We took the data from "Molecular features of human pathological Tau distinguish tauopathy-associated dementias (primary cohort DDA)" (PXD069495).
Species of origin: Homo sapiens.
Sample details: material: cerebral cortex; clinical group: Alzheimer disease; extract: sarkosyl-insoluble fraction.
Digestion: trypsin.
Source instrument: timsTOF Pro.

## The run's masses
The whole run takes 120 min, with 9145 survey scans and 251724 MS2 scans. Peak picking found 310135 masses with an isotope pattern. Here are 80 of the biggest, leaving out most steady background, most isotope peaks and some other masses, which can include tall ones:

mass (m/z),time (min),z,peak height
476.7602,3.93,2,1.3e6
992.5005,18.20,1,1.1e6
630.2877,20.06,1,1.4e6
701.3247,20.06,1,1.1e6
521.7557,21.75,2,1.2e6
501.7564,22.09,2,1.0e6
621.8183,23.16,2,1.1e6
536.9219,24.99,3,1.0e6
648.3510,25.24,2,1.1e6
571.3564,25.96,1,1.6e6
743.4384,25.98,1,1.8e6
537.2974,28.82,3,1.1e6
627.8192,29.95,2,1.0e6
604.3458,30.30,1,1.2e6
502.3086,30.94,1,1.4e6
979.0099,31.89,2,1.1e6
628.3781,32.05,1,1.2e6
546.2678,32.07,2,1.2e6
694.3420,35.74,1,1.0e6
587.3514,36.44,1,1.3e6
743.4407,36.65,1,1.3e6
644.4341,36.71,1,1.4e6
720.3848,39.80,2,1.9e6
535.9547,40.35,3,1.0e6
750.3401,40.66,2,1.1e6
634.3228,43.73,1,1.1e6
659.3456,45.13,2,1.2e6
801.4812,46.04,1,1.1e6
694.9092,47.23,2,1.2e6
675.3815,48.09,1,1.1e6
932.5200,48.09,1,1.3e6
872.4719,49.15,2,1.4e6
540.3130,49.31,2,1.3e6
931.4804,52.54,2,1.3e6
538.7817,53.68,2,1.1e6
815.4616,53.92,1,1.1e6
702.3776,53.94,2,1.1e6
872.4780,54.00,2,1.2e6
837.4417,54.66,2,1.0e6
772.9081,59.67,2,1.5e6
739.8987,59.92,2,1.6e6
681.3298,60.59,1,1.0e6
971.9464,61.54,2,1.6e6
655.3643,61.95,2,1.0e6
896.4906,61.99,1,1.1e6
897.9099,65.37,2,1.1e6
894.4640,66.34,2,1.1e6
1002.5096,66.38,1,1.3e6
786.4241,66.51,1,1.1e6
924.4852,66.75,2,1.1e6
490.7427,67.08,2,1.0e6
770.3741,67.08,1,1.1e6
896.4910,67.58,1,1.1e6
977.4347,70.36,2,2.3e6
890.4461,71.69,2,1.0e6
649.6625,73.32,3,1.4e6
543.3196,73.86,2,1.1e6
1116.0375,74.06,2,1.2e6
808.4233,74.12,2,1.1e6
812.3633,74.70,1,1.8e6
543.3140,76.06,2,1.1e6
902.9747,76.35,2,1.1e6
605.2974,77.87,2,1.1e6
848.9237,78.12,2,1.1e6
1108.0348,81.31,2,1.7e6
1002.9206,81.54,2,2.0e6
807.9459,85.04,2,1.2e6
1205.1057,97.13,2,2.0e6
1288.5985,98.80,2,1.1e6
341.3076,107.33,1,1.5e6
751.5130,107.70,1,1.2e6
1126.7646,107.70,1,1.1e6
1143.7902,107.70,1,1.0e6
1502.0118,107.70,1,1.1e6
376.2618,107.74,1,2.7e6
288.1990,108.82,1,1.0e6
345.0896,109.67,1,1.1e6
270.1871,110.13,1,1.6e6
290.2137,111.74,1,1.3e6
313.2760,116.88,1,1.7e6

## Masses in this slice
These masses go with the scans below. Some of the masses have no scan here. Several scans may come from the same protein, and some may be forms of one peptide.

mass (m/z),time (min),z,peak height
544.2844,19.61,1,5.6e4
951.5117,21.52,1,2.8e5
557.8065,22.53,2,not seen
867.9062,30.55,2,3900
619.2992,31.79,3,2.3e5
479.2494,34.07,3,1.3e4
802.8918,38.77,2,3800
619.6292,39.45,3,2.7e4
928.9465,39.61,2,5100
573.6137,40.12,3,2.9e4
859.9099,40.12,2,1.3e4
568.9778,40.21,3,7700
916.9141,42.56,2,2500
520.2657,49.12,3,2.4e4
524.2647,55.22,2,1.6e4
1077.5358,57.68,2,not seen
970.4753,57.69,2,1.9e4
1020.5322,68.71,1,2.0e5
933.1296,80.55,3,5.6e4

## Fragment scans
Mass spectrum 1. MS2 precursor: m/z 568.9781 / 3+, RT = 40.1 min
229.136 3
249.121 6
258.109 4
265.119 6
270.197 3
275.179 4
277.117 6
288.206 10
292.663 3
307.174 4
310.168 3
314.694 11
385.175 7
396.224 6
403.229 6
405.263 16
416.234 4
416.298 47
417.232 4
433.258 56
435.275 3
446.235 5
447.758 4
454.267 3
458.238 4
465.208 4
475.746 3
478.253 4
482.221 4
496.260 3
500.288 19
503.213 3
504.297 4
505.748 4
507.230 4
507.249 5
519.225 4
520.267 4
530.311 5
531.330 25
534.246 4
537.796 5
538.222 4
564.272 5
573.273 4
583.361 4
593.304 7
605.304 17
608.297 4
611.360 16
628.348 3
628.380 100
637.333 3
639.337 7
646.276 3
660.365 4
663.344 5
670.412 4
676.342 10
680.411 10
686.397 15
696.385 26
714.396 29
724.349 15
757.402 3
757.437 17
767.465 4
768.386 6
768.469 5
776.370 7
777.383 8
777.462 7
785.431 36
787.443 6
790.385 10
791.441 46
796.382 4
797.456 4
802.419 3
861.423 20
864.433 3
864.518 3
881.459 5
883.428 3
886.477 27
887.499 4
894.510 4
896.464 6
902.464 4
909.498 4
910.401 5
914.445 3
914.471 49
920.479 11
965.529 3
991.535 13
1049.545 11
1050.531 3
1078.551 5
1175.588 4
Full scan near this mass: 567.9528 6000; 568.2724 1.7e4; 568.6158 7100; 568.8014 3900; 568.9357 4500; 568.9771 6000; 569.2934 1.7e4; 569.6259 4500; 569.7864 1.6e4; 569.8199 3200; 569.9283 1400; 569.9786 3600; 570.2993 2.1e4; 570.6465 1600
Ion assignments:
270.197  b2
314.694  y5²⁺
385.175  int(PSAE)
396.224  y6²⁺
405.263  a3
416.234  b3-NH3
416.298  y3
433.258  b3
482.221  int(PPSAE)
496.260  y8²⁺
530.311  b4
531.330  y4
611.360  y5-NH3
628.380  y5
686.397  a6
696.385  b6-H2O
714.396  b6
757.437  a7
785.431  b7
791.441  y6
886.477  a8
896.464  b8-H2O
902.464  y7-H2O
914.471  b8
920.479  y7
991.535  y8
1078.551  y9
1175.588  y10
Likeliest peptide: RLYPPSAEYPDLRK
P(correct): 0.99
Alternative assignments: -
Source protein: Creatine kinase U-type, mitochondrial (CKMT1A, P12532)

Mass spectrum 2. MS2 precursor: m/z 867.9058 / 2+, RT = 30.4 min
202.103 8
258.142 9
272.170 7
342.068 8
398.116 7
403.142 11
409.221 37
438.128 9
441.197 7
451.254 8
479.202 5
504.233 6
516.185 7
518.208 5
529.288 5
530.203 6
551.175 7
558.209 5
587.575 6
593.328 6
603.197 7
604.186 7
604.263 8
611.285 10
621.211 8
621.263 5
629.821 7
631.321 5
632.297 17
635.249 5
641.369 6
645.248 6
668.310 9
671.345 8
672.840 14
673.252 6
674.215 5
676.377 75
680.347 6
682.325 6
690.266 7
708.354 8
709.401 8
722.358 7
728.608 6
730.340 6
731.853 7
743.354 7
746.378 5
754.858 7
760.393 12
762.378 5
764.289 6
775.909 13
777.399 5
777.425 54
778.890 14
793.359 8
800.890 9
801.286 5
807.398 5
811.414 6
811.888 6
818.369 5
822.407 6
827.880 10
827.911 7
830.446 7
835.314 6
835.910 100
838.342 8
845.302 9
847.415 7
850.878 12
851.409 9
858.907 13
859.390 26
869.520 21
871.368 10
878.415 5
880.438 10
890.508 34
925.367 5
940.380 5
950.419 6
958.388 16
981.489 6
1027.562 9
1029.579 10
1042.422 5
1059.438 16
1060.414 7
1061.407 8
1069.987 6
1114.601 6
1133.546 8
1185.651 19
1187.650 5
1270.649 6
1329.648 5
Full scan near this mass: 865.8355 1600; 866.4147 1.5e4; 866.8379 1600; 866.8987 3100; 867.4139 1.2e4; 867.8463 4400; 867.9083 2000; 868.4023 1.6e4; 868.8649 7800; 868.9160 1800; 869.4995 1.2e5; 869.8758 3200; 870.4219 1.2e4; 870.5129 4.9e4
Ion assignments:
403.142  b3
409.221  y3
593.328  y11²⁺
603.197  b5-H2O
604.186  b5-NH3
621.211  b5
676.377  y6
760.393  y7-NH3
777.425  y7
835.910  parent-CH4SO²⁺
845.302  b7
858.907  parent-H2O²⁺
859.390  parent-NH3²⁺
890.508  y8
940.380  b8-H2O
958.388  b8
1027.562  y9
1042.422  b9-NH3
1059.438  b9
1114.601  y10
1185.651  y11
Likeliest peptide: NNC(+71.04)M(+15.99)ASHLTPAVYAR
P(correct): 0.99
Alternative assignments: -
Source protein: Creatine kinase U-type, mitochondrial (CKMT1A, P12532)

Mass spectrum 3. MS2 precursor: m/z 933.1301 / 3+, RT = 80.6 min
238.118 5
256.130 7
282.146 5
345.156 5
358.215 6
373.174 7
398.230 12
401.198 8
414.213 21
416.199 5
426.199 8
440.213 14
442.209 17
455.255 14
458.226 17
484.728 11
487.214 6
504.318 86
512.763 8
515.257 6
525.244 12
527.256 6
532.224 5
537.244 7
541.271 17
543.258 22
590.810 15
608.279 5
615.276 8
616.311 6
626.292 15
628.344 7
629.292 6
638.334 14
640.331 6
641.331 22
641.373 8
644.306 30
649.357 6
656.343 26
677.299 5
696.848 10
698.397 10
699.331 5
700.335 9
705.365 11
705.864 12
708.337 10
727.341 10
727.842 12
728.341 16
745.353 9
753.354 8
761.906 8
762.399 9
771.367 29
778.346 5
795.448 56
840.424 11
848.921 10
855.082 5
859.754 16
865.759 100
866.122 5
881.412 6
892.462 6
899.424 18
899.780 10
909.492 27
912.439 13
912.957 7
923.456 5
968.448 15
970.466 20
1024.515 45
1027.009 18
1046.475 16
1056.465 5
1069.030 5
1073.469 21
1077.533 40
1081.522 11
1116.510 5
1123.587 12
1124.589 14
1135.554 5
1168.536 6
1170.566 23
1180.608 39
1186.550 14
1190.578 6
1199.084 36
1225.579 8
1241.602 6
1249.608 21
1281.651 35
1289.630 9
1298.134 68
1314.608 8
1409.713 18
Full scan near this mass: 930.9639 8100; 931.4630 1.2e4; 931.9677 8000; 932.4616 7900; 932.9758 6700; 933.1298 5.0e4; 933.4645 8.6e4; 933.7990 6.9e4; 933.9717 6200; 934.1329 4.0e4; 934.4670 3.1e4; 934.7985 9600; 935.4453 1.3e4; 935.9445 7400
Ion assignments:
238.118  int(PTG-H2O)
256.130  int(PTG)
282.146  b3-H2O
345.156  int(TGW)
358.215  int(PFI)
398.230  y7²⁺
401.198  b4
426.199  int(VDNP)
440.213  b5-H2O
442.209  int(PTGW)
455.255  y8²⁺
458.226  b5
504.318  y4
512.763  y9²⁺
543.258  int(PTGWT)
590.810  y11²⁺
616.311  a6
626.292  b6-H2O
641.331  y12²⁺
641.373  y5
644.306  b6
656.343  int(PTGWTL)
696.848  y13-NH3²⁺
698.397  y6
705.365  y13²⁺
705.864  y13²⁺ 13C
727.341  b7-H2O
745.353  b7
761.906  y14²⁺
795.448  y7
840.424  b8-H2O
848.921  y15²⁺
865.759  y23³⁺
892.462  y8-NH3
909.492  y8
912.957  y16²⁺
970.466  y17²⁺
1024.515  y9
1027.009  y18²⁺
1069.030  y19-NH3²⁺
1077.533  y19²⁺
1123.587  y10
1124.589  y10 13C
1170.566  y20²⁺
1180.608  y11
1190.578  y21-NH3²⁺
1199.084  y21²⁺
1249.608  y22²⁺
1281.651  y12
1289.630  y23-NH3²⁺
1298.134  y23²⁺
1409.713  y13
Likeliest peptide: TTPTGWTLDQC(+71.04)IQTGVDNPGHPFIK
P(correct): 0.99
Alternative assignments: -
Source protein: Creatine kinase U-type, mitochondrial (CKMT1A, P12532)

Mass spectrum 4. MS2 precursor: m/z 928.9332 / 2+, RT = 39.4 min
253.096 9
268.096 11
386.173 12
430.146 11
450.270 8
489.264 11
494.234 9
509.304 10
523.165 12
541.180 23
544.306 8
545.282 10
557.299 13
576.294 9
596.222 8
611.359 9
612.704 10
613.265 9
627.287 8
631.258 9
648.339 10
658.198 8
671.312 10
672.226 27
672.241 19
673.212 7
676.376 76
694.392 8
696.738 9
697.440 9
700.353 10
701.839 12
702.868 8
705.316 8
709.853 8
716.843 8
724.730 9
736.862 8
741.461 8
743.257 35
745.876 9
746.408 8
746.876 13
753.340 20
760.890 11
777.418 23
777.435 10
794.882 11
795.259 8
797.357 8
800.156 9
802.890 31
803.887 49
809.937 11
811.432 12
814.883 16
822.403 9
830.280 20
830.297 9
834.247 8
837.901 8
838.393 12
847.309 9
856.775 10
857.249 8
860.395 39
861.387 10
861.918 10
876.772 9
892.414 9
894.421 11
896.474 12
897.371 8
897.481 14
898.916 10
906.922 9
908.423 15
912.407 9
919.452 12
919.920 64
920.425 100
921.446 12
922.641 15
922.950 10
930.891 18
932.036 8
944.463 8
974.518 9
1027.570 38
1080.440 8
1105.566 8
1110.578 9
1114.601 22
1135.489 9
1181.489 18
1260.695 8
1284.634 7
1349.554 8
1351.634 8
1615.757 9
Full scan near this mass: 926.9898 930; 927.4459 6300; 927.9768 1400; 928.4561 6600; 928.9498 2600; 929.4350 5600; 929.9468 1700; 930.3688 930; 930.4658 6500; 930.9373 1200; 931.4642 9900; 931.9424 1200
Against scan 2, the neutral mass is about 122.05 Da heavier. Recurring here: scan 2's y6, y7, y9 and y10. Shifted by that mass: that scan's b5 to 743.257 (b6 here), b8 to 1080.440 (b9 here), b9 to 1181.489 (b10 here).
Ion assignments:
253.096  b2
523.165  b4-H2O
541.180  b4
631.258  b11-NH3²⁺
672.226  b5
676.376  y6
736.862  y13-H2O²⁺
743.257  b6
745.876  y13²⁺
777.418  y7
797.357  b14-H2O²⁺
802.890  y14²⁺
830.297  b7
860.395  y15²⁺
919.920  parent-H2O²⁺
920.425  parent-NH3²⁺
1027.570  y9
1080.440  b9
1114.601  y10
1181.489  b10
1349.554  b12
Likeliest peptide: HN(+0.98)NC(+71.04)MASHLTPAVYAR
P(correct): 0.98
Alternative assignments: -
Source protein: Creatine kinase U-type, mitochondrial (CKMT1A, P12532)

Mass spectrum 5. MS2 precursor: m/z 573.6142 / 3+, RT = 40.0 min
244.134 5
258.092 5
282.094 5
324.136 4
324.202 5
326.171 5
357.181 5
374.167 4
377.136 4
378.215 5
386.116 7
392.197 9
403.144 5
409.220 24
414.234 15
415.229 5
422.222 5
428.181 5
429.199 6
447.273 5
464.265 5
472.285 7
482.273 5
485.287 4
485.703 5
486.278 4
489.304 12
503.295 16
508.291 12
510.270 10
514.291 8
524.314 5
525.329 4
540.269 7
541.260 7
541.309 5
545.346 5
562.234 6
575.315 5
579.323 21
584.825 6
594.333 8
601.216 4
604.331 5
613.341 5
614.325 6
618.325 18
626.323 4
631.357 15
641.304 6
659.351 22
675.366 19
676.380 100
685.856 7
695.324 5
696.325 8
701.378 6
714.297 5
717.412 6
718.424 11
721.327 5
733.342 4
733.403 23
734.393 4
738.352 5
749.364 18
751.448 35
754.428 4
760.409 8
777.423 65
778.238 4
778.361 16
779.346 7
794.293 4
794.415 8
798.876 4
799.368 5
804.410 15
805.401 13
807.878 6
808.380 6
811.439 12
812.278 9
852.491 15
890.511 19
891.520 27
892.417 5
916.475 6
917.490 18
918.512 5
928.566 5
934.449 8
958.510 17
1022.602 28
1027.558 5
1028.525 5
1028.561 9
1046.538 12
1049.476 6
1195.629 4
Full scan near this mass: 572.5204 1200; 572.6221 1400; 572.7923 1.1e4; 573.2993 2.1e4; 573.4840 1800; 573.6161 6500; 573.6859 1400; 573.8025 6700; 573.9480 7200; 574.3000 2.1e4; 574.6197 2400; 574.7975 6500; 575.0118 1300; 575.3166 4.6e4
Compared with scan 2, this peptide measures about 15.98 Da lighter. The peaks in common include that scan's b3, y3, y6, y7, y8 and y9.
Ion assignments:
386.116  b3-NH3
392.197  y3-NH3
403.144  b3
409.220  y3
508.291  y4
514.291  y9²⁺
562.234  b10-NH3²⁺
579.323  y5
659.351  y6-NH3
676.380  y6
760.409  y7-NH3
777.423  y7
812.278  b7-NH3
890.511  y8
1027.558  y9
Likeliest peptide: NNC(+71.04)MASHLTPAVYAR
P(correct): 0.99
Alternative assignments: -
Source protein: Creatine kinase U-type, mitochondrial (CKMT1A, P12532)

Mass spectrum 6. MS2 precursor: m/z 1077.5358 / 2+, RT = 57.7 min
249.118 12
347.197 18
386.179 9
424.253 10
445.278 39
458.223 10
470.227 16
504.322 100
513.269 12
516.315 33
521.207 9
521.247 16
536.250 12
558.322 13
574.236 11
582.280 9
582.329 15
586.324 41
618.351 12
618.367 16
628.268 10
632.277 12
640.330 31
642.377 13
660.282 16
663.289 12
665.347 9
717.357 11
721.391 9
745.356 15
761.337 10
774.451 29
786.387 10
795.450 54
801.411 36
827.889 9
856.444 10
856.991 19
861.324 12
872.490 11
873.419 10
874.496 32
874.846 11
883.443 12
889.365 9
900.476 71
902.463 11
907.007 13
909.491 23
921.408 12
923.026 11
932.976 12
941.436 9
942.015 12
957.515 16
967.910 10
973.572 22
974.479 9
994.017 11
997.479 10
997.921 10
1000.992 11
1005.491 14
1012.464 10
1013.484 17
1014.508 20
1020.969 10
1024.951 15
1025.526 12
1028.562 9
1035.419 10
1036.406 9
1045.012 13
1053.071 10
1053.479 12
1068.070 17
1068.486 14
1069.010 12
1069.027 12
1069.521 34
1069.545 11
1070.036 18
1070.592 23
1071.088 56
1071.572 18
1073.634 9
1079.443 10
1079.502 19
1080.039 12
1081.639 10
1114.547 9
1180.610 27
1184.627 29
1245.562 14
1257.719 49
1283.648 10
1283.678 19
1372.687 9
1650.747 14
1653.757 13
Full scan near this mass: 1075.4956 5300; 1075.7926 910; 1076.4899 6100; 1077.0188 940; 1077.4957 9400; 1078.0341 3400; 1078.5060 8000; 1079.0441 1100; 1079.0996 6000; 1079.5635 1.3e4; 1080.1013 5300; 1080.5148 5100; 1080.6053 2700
Compared with scan 3, this peptide measures about 643.31 Da lighter. Shared peaks include that scan's y4, y7, y8 and y11.
Ion assignments:
458.223  b4
504.322  y4
632.277  b5
717.357  a6
745.356  b6
795.450  y7
873.419  b7
909.491  y8
974.479  b8
1013.484  b9-H2O
1069.027  parent-NH3²⁺
1180.610  y11
1245.562  b11
1650.747  b15
Likeliest peptide: TLDQC(+71.04)IQTGVDNPGHPFIK
P(correct): 0.65
Alternative assignments: -
Source protein: Creatine kinase U-type, mitochondrial (CKMT1A, P12532) (or a close relative), if the peptide is right

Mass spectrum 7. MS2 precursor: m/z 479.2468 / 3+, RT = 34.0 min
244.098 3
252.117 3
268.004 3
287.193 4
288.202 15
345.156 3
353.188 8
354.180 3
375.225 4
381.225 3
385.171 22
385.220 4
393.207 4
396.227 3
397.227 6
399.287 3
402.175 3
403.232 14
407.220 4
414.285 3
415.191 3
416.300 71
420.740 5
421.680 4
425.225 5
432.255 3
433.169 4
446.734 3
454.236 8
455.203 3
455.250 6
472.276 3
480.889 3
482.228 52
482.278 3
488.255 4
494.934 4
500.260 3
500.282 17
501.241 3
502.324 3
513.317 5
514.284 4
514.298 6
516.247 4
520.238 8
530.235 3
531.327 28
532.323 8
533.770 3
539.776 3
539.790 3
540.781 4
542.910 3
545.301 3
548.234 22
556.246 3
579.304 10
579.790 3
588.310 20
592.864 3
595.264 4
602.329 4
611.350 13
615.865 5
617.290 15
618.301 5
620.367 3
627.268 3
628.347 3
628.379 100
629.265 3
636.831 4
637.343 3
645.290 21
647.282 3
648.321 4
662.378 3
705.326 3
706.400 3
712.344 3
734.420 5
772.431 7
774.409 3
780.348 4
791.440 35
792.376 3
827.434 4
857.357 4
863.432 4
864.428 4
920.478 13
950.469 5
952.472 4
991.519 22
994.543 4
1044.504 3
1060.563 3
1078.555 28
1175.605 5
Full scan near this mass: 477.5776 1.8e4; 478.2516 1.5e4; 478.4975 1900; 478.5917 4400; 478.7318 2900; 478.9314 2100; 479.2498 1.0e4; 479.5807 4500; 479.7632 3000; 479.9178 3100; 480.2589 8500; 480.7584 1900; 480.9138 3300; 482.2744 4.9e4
Compared with scan 1, this peptide measures about 269.19 Da lighter. Recurring here: that scan's y4, y5, y6, y6²⁺, y7, y8, y9 and y10. Moved by the same mass: scan 1's b7 to 516.247 (b5 here), b8 to 645.290 (b6 here).
Ion assignments:
385.171  int(PSAE)
385.220  int(DLR)
396.227  y6²⁺
416.300  y3
482.228  int(PPSAE)
513.317  y4-H2O
514.298  y4-NH3
516.247  b5
531.327  y4
539.776  y9²⁺
548.234  int(PSAEY)
579.304  y10-H2O²⁺
579.790  y10-NH3²⁺
588.310  y10²⁺
611.350  y5-NH3
617.290  a6
627.268  b6-H2O
628.379  y5
636.831  y11²⁺
645.290  b6
774.409  y6-NH3
791.440  y6
920.478  y7
991.519  y8
1060.563  y9-H2O
1078.555  y9
1175.605  y10
Likeliest peptide: YPPSAEYPDLRK
P(correct): 0.99
Alternative assignments: -
Source protein: Creatine kinase U-type, mitochondrial (CKMT1A, P12532)

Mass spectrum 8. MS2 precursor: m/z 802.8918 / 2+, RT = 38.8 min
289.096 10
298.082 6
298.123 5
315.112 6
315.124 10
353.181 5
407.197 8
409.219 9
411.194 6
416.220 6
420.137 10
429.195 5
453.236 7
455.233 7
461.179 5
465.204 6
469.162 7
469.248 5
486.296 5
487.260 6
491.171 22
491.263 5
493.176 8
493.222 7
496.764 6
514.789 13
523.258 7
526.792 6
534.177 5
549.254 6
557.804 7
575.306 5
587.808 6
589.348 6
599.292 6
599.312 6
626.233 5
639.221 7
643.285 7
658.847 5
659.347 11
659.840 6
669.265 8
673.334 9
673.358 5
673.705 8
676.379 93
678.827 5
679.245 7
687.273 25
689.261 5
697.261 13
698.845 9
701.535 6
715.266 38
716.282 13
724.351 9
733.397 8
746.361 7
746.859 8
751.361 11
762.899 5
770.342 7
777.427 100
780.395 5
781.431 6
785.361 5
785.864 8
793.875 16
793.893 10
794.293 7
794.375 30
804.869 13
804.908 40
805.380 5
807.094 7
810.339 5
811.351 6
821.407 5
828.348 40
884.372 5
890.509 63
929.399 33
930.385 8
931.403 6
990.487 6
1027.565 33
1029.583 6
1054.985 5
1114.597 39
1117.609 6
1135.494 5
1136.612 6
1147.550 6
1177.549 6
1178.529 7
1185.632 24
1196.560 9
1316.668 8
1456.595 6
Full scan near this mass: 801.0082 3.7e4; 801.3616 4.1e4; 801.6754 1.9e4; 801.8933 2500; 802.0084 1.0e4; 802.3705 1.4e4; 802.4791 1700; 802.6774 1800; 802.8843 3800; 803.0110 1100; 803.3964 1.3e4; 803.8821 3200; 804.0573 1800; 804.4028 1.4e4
Compared with scan 5, this peptide measures about 114.05 Da lighter. Recurring here: scan 5's y3, y6, y7, y8 and y9. Moved by the same mass: scan 5's b3 to 289.096 (b2 here).
Ion assignments:
289.096  b2
409.219  y3
420.137  b3
465.204  b8²⁺
491.171  b4
491.263  y4-NH3
549.254  b10²⁺
557.804  y10²⁺
658.847  y12²⁺
659.347  y6-NH3
676.379  y6
687.273  a6
697.261  b6-H2O
715.266  b6
777.427  y7
793.875  parent-H2O²⁺
794.375  parent-NH3²⁺
810.339  b7-H2O
828.348  b7
890.509  y8
929.399  b8
1027.565  y9
1114.597  y10
1178.529  b11-H2O
1185.632  y11
1196.560  b11
1316.668  y12
Likeliest peptide: NC(+71.04)MASHLTPAVYAR
P(correct): 0.99
Alternative assignments: -
Source protein: Creatine kinase U-type, mitochondrial (CKMT1A, P12532)

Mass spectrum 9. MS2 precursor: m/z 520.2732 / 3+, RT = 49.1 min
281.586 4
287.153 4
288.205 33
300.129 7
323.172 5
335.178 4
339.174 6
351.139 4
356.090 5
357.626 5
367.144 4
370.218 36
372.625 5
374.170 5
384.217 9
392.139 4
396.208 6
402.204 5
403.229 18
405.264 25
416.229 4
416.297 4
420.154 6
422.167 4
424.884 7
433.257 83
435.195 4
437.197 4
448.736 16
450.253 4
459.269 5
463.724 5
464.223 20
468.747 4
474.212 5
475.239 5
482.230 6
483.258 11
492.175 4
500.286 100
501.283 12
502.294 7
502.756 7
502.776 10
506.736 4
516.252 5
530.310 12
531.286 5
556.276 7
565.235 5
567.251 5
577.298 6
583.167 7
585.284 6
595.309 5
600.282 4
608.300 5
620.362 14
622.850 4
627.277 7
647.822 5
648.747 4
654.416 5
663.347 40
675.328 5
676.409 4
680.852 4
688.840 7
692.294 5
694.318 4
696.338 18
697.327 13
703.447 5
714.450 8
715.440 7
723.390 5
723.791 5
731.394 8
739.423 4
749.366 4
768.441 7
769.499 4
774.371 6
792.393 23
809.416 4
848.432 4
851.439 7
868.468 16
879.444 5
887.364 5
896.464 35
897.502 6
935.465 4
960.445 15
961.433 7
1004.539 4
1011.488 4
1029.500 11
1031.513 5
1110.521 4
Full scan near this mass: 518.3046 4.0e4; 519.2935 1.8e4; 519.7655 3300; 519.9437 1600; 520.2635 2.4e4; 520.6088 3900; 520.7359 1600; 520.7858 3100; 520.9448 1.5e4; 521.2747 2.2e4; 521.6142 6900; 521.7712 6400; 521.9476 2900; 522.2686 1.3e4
Ion assignments:
288.205  y2
323.172  y5-H2O²⁺
384.217  b7²⁺
403.229  y3
405.264  a3
416.229  b3-NH3
433.257  b3
448.736  b8²⁺
483.258  y4-NH3
500.286  y4
506.736  y9-NH3²⁺
530.310  b4
627.277  int(PPS(-18.01)AEY)
663.347  y5
774.371  y6-H2O
792.393  y6
868.468  a8
879.444  b8-NH3
896.464  b8
1011.488  y9-H2O
1029.500  y9
Likeliest peptide: RLYPPS(-18.01)AEYPDLR
P(correct): 0.85
Alternative assignments: -
Source protein: Creatine kinase U-type, mitochondrial (CKMT1A, P12532)

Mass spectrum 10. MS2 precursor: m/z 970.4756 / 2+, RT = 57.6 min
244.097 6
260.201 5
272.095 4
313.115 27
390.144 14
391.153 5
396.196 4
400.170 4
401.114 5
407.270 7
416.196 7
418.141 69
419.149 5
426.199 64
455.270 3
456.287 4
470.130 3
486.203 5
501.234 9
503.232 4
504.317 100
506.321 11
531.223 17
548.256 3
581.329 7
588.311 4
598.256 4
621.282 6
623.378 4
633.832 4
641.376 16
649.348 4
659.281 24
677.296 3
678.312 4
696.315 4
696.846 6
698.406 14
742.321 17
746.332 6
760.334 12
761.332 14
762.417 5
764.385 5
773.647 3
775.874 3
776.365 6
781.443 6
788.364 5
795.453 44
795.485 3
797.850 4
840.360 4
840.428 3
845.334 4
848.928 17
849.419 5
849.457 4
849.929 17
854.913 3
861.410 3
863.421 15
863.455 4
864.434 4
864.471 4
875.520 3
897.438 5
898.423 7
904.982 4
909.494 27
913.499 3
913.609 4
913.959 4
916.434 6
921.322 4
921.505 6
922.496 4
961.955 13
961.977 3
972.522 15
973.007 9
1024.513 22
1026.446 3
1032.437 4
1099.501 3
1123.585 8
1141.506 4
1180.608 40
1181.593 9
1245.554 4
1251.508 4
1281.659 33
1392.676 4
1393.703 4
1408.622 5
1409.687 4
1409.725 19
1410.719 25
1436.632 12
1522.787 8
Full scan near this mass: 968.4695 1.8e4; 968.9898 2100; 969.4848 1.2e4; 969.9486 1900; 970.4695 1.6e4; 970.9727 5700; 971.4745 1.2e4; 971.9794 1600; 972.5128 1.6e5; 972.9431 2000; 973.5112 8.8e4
Compared with scan 3, this peptide measures about 857.43 Da lighter. Shared peaks include scan 3's y7, y8, y9, y10, y11, y12, y13 and y15²⁺.
Ion assignments:
244.097  b2
260.201  y2
390.144  a3
401.114  b3-NH3
407.270  y3
416.196  int(QC(+71.04)I)
418.141  b3
426.199  int(VDNP)
503.232  a4
504.317  y4
531.223  b4
641.376  y5
649.348  int(PGHPFI)
659.281  b5
696.846  y13-NH3²⁺
698.406  y6
742.321  b6-H2O
760.334  b6
795.453  y7
840.428  y15-NH3²⁺
848.928  y15²⁺
898.423  b8-H2O
909.494  y8
916.434  b8
961.955  parent-NH3²⁺
1024.513  y9
1123.585  y10
1180.608  y11
1281.659  y12
1392.676  y13-NH3
1408.622  a13
1409.725  y13
1410.719  y13 13C
1436.632  b13
1522.787  y14
Likeliest peptide: DQC(+71.04)IQTGVDNPGHPFIK
P(correct): 0.99
Alternative assignments: -
Source protein: Creatine kinase U-type, mitochondrial (CKMT1A, P12532) (or a close relative)

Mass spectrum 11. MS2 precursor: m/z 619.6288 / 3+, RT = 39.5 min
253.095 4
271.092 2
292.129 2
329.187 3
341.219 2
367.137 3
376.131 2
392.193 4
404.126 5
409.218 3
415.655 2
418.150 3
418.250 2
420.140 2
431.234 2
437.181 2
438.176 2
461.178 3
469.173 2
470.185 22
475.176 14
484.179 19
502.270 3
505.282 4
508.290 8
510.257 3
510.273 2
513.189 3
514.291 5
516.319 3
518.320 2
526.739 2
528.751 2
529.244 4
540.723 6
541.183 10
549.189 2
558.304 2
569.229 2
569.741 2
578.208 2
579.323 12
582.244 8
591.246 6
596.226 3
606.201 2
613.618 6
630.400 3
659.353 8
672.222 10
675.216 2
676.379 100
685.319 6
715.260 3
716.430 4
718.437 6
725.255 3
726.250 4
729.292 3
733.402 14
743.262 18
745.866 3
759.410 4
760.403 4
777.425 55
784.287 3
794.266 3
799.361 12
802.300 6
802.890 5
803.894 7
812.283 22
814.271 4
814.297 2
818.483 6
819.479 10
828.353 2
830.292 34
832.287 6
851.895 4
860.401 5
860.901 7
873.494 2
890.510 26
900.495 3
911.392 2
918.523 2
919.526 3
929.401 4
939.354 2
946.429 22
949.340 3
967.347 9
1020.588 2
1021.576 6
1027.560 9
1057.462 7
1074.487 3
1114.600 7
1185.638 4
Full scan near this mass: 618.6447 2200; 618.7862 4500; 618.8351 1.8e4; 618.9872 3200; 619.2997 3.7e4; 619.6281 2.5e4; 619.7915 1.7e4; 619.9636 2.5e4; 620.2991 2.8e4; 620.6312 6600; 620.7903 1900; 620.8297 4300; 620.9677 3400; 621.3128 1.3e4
Same neutral mass as scan 4, at another charge and at about the same time. Shared peaks include that scan's b7, y6, y7, y9, y10, y13²⁺, y14²⁺ and y15²⁺.
Ion assignments:
253.095  b2
271.092  b4²⁺
367.137  b3
392.193  y3-NH3
404.126  int(N(+0.98)NC(+71.04))
409.218  y3
415.655  b7²⁺
420.140  int(NC(+71.04)M)
475.176  b8-H2O²⁺
484.179  b8²⁺
502.270  int(PAVYA)
505.282  y9-H2O²⁺
508.290  y4
513.189  a4
514.291  y9²⁺
540.723  b9²⁺
541.183  b4
579.323  y5
582.244  b10-H2O²⁺
591.246  b10²⁺
613.618  parent-H2O³⁺
659.353  y6-NH3
672.222  b5
676.379  y6
725.255  b6-H2O
743.262  b6
745.866  y13²⁺
759.410  y7-H2O
760.403  y7-NH3
777.425  y7
802.300  a7
802.890  y14²⁺
812.283  b7-H2O
830.292  b7
851.895  y15-NH3²⁺
860.401  y15²⁺
860.901  y15²⁺ 13C
873.494  y8-NH3
890.510  y8
939.354  a8
949.340  b8-H2O
967.347  b8
1027.560  y9
1114.600  y10
1185.638  y11
Likeliest peptide: HN(+0.98)NC(+71.04)MASHLTPAVYAR
P(correct): 0.98
Alternative assignments: -
Source protein: Creatine kinase U-type, mitochondrial (CKMT1A, P12532)

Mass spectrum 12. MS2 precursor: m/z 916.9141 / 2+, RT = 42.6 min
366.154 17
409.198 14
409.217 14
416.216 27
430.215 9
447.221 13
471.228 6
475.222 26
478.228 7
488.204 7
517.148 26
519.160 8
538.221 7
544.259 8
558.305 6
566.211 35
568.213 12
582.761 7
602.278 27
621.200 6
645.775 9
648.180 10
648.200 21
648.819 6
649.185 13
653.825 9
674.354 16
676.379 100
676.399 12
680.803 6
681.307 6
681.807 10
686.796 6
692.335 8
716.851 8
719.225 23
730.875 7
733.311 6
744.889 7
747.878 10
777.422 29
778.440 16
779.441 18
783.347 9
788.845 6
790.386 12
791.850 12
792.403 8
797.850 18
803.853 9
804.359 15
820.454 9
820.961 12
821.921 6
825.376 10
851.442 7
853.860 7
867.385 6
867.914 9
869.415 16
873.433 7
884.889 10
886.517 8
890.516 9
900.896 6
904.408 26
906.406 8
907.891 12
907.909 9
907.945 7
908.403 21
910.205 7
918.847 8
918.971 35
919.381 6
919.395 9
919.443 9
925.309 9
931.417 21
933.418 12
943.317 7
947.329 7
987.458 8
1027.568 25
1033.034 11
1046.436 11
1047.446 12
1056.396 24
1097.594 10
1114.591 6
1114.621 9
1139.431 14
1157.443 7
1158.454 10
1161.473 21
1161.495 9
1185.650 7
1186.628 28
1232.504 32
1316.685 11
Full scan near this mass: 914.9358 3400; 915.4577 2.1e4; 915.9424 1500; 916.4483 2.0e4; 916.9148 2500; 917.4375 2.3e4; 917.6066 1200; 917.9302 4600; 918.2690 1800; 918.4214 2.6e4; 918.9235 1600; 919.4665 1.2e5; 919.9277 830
Compared with scan 4, the neutral mass is about 24.04 Da lighter. The peaks in common include scan 4's y6, y7, y9 and y10. Shifted by that mass: scan 4's b4 to 517.148, b5 to 648.180, b6 to 719.225, b9 to 1056.396, b10 to 1157.443.
Ion assignments:
366.154  b3
409.217  y3
517.148  b4
648.180  b5
676.379  y6
719.225  b6
777.422  y7
890.516  y8
907.909  parent-H2O²⁺
908.403  parent-NH3²⁺
925.309  b8-H2O
943.317  b8
1027.568  y9
1056.396  b9
1097.594  y10-NH3
1114.591  y10
1139.431  b10-H2O
1157.443  b10
1158.454  b10 13C
1185.650  y11
1316.685  y12
Likeliest peptide: HNNC(+47.98)MASHLTPAVYAR
P(correct): 0.90
Alternative assignments: -
Source protein: Creatine kinase U-type, mitochondrial (CKMT1A, P12532)

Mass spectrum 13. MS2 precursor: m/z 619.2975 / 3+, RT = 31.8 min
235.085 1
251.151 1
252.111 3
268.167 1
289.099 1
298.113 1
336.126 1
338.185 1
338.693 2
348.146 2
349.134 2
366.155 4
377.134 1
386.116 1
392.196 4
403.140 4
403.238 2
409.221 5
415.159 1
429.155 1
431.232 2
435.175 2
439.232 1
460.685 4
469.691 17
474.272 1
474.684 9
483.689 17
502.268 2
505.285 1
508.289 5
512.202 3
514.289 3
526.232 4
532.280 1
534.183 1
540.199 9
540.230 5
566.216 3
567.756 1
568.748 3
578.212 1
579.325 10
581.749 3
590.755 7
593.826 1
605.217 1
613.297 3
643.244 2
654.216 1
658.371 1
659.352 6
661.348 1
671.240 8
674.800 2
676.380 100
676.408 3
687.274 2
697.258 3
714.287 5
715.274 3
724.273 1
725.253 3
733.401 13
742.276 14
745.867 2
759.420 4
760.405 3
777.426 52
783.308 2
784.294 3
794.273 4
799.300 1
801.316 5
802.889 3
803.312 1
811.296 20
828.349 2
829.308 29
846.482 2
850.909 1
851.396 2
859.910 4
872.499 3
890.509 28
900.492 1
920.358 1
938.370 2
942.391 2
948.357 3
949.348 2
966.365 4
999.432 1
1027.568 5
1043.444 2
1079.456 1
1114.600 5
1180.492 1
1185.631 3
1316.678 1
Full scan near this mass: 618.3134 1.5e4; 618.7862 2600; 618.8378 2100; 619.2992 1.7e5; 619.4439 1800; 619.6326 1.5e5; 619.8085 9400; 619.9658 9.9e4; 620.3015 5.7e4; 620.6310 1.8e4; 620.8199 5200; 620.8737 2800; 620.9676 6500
Relative to scan 4, this peptide measures about 0.98 Da lighter. The peaks in common include that scan's y6, y7, y9, y10, y13²⁺ and y14²⁺. Moved by the same mass: scan 4's b2 to 252.111, b4 to 540.199, b5 to 671.240, b6 to 742.276, b7 to 829.308.
Ion assignments:
235.085  b2-NH3
251.151  int(HL)
252.111  b2
268.167  int(PAV)
289.099  int(NC(+71.04))
336.126  b5²⁺
338.185  int(SHL)
338.693  y6²⁺
348.146  b3-H2O
366.155  b3
377.134  int(C(+71.04)MA)
392.196  y3-NH3
403.140  int(NNC(+71.04))
409.221  y3
415.159  b7²⁺
431.232  int(PAVY)
439.232  int(SHLT)
474.684  b8-H2O²⁺
483.689  b8²⁺
502.268  int(PAVYA)
505.285  y9-H2O²⁺
508.289  y4
512.202  a4
514.289  y9²⁺
534.183  int(NNC(+71.04)M)
540.199  b4
540.230  b9²⁺
579.325  y5
581.749  b10-H2O²⁺
590.755  b10²⁺
613.297  parent-H2O³⁺
643.244  a5
654.216  b5-NH3
659.352  y6-NH3
671.240  b5
674.800  b12²⁺
676.380  y6
714.287  a6
724.273  b6-H2O
725.253  b6-NH3
742.276  b6
745.867  y13²⁺
759.420  y7-H2O
760.405  y7-NH3
777.426  y7
801.316  a7
802.889  y14²⁺
811.296  b7-H2O
829.308  b7
850.909  y15-H2O²⁺
851.396  y15-NH3²⁺
859.910  y15²⁺
872.499  y8-H2O
890.509  y8
938.370  a8
948.357  b8-H2O
949.348  b8-NH3
966.365  b8
1027.568  y9
1079.456  b9
1114.600  y10
1180.492  b10
1185.631  y11
1316.678  y12
Likeliest peptide: HNNC(+71.04)MASHLTPAVYAR
P(correct): 0.99
Alternative assignments: -
Source protein: Creatine kinase U-type, mitochondrial (CKMT1A, P12532)

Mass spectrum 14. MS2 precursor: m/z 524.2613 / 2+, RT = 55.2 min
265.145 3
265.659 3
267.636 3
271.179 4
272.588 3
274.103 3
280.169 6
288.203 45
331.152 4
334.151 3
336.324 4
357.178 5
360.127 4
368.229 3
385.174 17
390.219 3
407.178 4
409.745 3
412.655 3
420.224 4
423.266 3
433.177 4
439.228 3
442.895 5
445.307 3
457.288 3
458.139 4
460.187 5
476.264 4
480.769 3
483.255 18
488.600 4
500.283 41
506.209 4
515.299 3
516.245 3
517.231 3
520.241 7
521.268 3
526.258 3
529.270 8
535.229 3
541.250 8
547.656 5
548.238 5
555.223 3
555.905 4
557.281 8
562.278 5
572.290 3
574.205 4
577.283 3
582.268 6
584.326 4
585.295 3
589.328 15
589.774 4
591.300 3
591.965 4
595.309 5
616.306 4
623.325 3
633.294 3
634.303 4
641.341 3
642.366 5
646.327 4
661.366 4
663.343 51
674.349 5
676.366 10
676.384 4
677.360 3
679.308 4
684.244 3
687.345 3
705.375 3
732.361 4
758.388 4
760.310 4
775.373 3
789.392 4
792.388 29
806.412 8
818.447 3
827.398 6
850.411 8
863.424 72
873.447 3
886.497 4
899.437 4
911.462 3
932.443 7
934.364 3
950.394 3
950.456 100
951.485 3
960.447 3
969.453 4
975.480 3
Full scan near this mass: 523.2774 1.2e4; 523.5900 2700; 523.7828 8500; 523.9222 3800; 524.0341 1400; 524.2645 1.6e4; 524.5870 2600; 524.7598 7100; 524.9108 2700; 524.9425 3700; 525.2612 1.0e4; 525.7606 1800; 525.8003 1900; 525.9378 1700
Compared with scan 9, this peptide measures about 511.29 Da lighter. Shared peaks include that scan's y2, y4, y5 and y6. Shifted by that mass: scan 9's b8 to 385.174 (b4 here).
Ion assignments:
271.179  y2-NH3
288.203  y2
357.178  a4
385.174  b4
483.255  y4-NH3
500.283  y4
520.241  a5
548.238  b5
646.327  y5-NH3
663.343  y5
760.310  b7
775.373  y6-NH3
792.388  y6
863.424  y7
932.443  y8-H2O
950.456  y8
Likeliest peptide: PSAEYPDLR
P(correct): 0.99
Alternative assignments: -
Source protein: Creatine kinase U-type, mitochondrial (CKMT1A, P12532)

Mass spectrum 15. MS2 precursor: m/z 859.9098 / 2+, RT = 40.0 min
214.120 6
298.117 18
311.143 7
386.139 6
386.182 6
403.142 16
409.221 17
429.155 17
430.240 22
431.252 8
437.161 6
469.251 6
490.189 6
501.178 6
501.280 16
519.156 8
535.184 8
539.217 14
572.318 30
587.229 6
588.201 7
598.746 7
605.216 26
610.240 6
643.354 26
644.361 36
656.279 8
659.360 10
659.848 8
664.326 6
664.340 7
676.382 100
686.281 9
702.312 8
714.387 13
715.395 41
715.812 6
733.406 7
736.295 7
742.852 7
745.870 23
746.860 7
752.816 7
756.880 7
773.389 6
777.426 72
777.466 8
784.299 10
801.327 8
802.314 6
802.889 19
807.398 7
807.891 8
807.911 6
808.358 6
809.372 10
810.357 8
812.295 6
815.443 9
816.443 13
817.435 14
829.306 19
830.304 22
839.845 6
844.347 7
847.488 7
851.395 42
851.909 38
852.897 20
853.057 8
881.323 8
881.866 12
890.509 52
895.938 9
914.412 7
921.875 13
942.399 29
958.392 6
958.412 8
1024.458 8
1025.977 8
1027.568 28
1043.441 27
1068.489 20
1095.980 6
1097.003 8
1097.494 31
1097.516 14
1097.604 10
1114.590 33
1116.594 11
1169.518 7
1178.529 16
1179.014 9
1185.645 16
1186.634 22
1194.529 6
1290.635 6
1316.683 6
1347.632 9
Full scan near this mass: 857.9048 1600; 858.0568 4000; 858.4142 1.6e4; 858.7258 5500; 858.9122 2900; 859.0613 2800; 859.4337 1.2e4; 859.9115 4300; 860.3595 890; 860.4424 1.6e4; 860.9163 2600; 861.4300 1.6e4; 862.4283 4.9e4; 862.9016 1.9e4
The same neutral mass as scan 5, in a different charge state and at about the same time. Shared peaks include that scan's b3, y3, y6, y7, y8 and y9.
Ion assignments:
403.142  b3
409.221  y3
588.201  b5-NH3
605.216  b5
659.360  y6-NH3
676.382  y6
745.870  y13²⁺
777.426  y7
802.889  y14²⁺
812.295  b7-NH3
829.306  b7
851.395  parent-NH3²⁺
890.509  y8
942.399  b8
1027.568  y9
1043.441  b9
1114.590  y10
1185.645  y11
1316.683  y12
Likeliest peptide: NNC(+71.04)MASHLTPAVYAR
P(correct): 0.99
Alternative assignments: -
Source protein: Creatine kinase U-type, mitochondrial (CKMT1A, P12532)

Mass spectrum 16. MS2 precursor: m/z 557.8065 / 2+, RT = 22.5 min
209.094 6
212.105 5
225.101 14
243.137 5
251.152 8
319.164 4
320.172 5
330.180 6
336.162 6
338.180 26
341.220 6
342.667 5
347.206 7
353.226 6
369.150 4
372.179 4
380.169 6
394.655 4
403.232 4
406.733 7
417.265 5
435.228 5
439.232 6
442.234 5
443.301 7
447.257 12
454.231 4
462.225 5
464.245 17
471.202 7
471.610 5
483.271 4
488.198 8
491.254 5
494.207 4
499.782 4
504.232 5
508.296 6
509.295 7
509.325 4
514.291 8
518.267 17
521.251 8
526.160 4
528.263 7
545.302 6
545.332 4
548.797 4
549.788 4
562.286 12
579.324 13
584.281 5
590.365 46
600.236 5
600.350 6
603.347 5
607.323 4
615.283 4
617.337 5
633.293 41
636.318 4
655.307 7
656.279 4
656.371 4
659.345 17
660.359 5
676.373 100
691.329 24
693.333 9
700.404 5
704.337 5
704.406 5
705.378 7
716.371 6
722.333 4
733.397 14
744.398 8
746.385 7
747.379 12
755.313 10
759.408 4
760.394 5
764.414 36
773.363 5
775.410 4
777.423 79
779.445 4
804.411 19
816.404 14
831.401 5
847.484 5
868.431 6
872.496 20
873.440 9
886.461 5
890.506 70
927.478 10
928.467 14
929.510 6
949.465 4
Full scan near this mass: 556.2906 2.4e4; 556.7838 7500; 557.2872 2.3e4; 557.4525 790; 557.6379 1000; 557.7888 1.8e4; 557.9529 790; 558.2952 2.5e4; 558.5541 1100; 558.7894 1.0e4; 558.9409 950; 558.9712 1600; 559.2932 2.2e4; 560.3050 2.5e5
Relative to scan 8, the neutral mass is about 490.17 Da lighter. Shared peaks include scan 8's y6, y7 and y8. Shifted by that mass: scan 8's b6 to 225.101 (b2 here), b7 to 338.180 (b3 here), b8 to 439.232 (b4 here).
Ion assignments:
225.101  b2
320.172  b3-H2O
330.180  y6-NH3²⁺
338.180  b3
435.228  b8²⁺
439.232  b4
491.254  y4-NH3
508.296  y4
514.291  y9²⁺
518.267  b5-H2O
548.797  parent-H2O²⁺
579.324  y5
607.323  b6
659.345  y6-NH3
676.373  y6
759.408  y7-H2O
760.394  y7-NH3
777.423  y7
872.496  y8-H2O
890.506  y8
Likeliest peptide: SHLTPAVYAR
P(correct): 0.99
Alternative assignments: -
Source protein: Creatine kinase U-type, mitochondrial (CKMT1A, P12532)

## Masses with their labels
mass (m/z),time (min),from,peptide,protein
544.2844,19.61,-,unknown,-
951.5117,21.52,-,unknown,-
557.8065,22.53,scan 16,SHLTPAVYAR,CKMT1A
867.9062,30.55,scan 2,NNC(+71.04)M(+15.99)ASHLTPAVYAR,CKMT1A
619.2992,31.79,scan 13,HNNC(+71.04)MASHLTPAVYAR,CKMT1A
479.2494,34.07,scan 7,YPPSAEYPDLRK,CKMT1A
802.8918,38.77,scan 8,NC(+71.04)MASHLTPAVYAR,CKMT1A
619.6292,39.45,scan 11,HN(+0.98)NC(+71.04)MASHLTPAVYAR,CKMT1A
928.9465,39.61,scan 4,HN(+0.98)NC(+71.04)MASHLTPAVYAR,CKMT1A
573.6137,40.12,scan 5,NNC(+71.04)MASHLTPAVYAR,CKMT1A
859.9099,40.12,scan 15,NNC(+71.04)MASHLTPAVYAR,CKMT1A
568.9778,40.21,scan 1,RLYPPSAEYPDLRK,CKMT1A
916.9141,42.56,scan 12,HNNC(+47.98)MASHLTPAVYAR,CKMT1A
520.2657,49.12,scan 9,RLYPPS(-18.01)AEYPDLR,CKMT1A
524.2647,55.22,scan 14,PSAEYPDLR,CKMT1A
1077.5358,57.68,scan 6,TLDQC(+71.04)IQTGVDNPGHPFIK (uncertain),"CKMT1A (or a close relative), if the peptide is right"
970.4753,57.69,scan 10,DQC(+71.04)IQTGVDNPGHPFIK,CKMT1A (or a close relative)
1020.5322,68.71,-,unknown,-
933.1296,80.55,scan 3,TTPTGWTLDQC(+71.04)IQTGVDNPGHPFIK,CKMT1A

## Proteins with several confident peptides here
- Scans 1, 2, 3, 4, 5, 7, 8, 9, 10, 11, 12, 13, 14, 15 and 16: 10 peptides of Creatine kinase U-type, mitochondrial (CKMT1A, P12532). These scans cover residues 45-74 and 79-103 of its 417 residues. 1 of the peptides could also come from a close relative. Scan 6 may belong here too.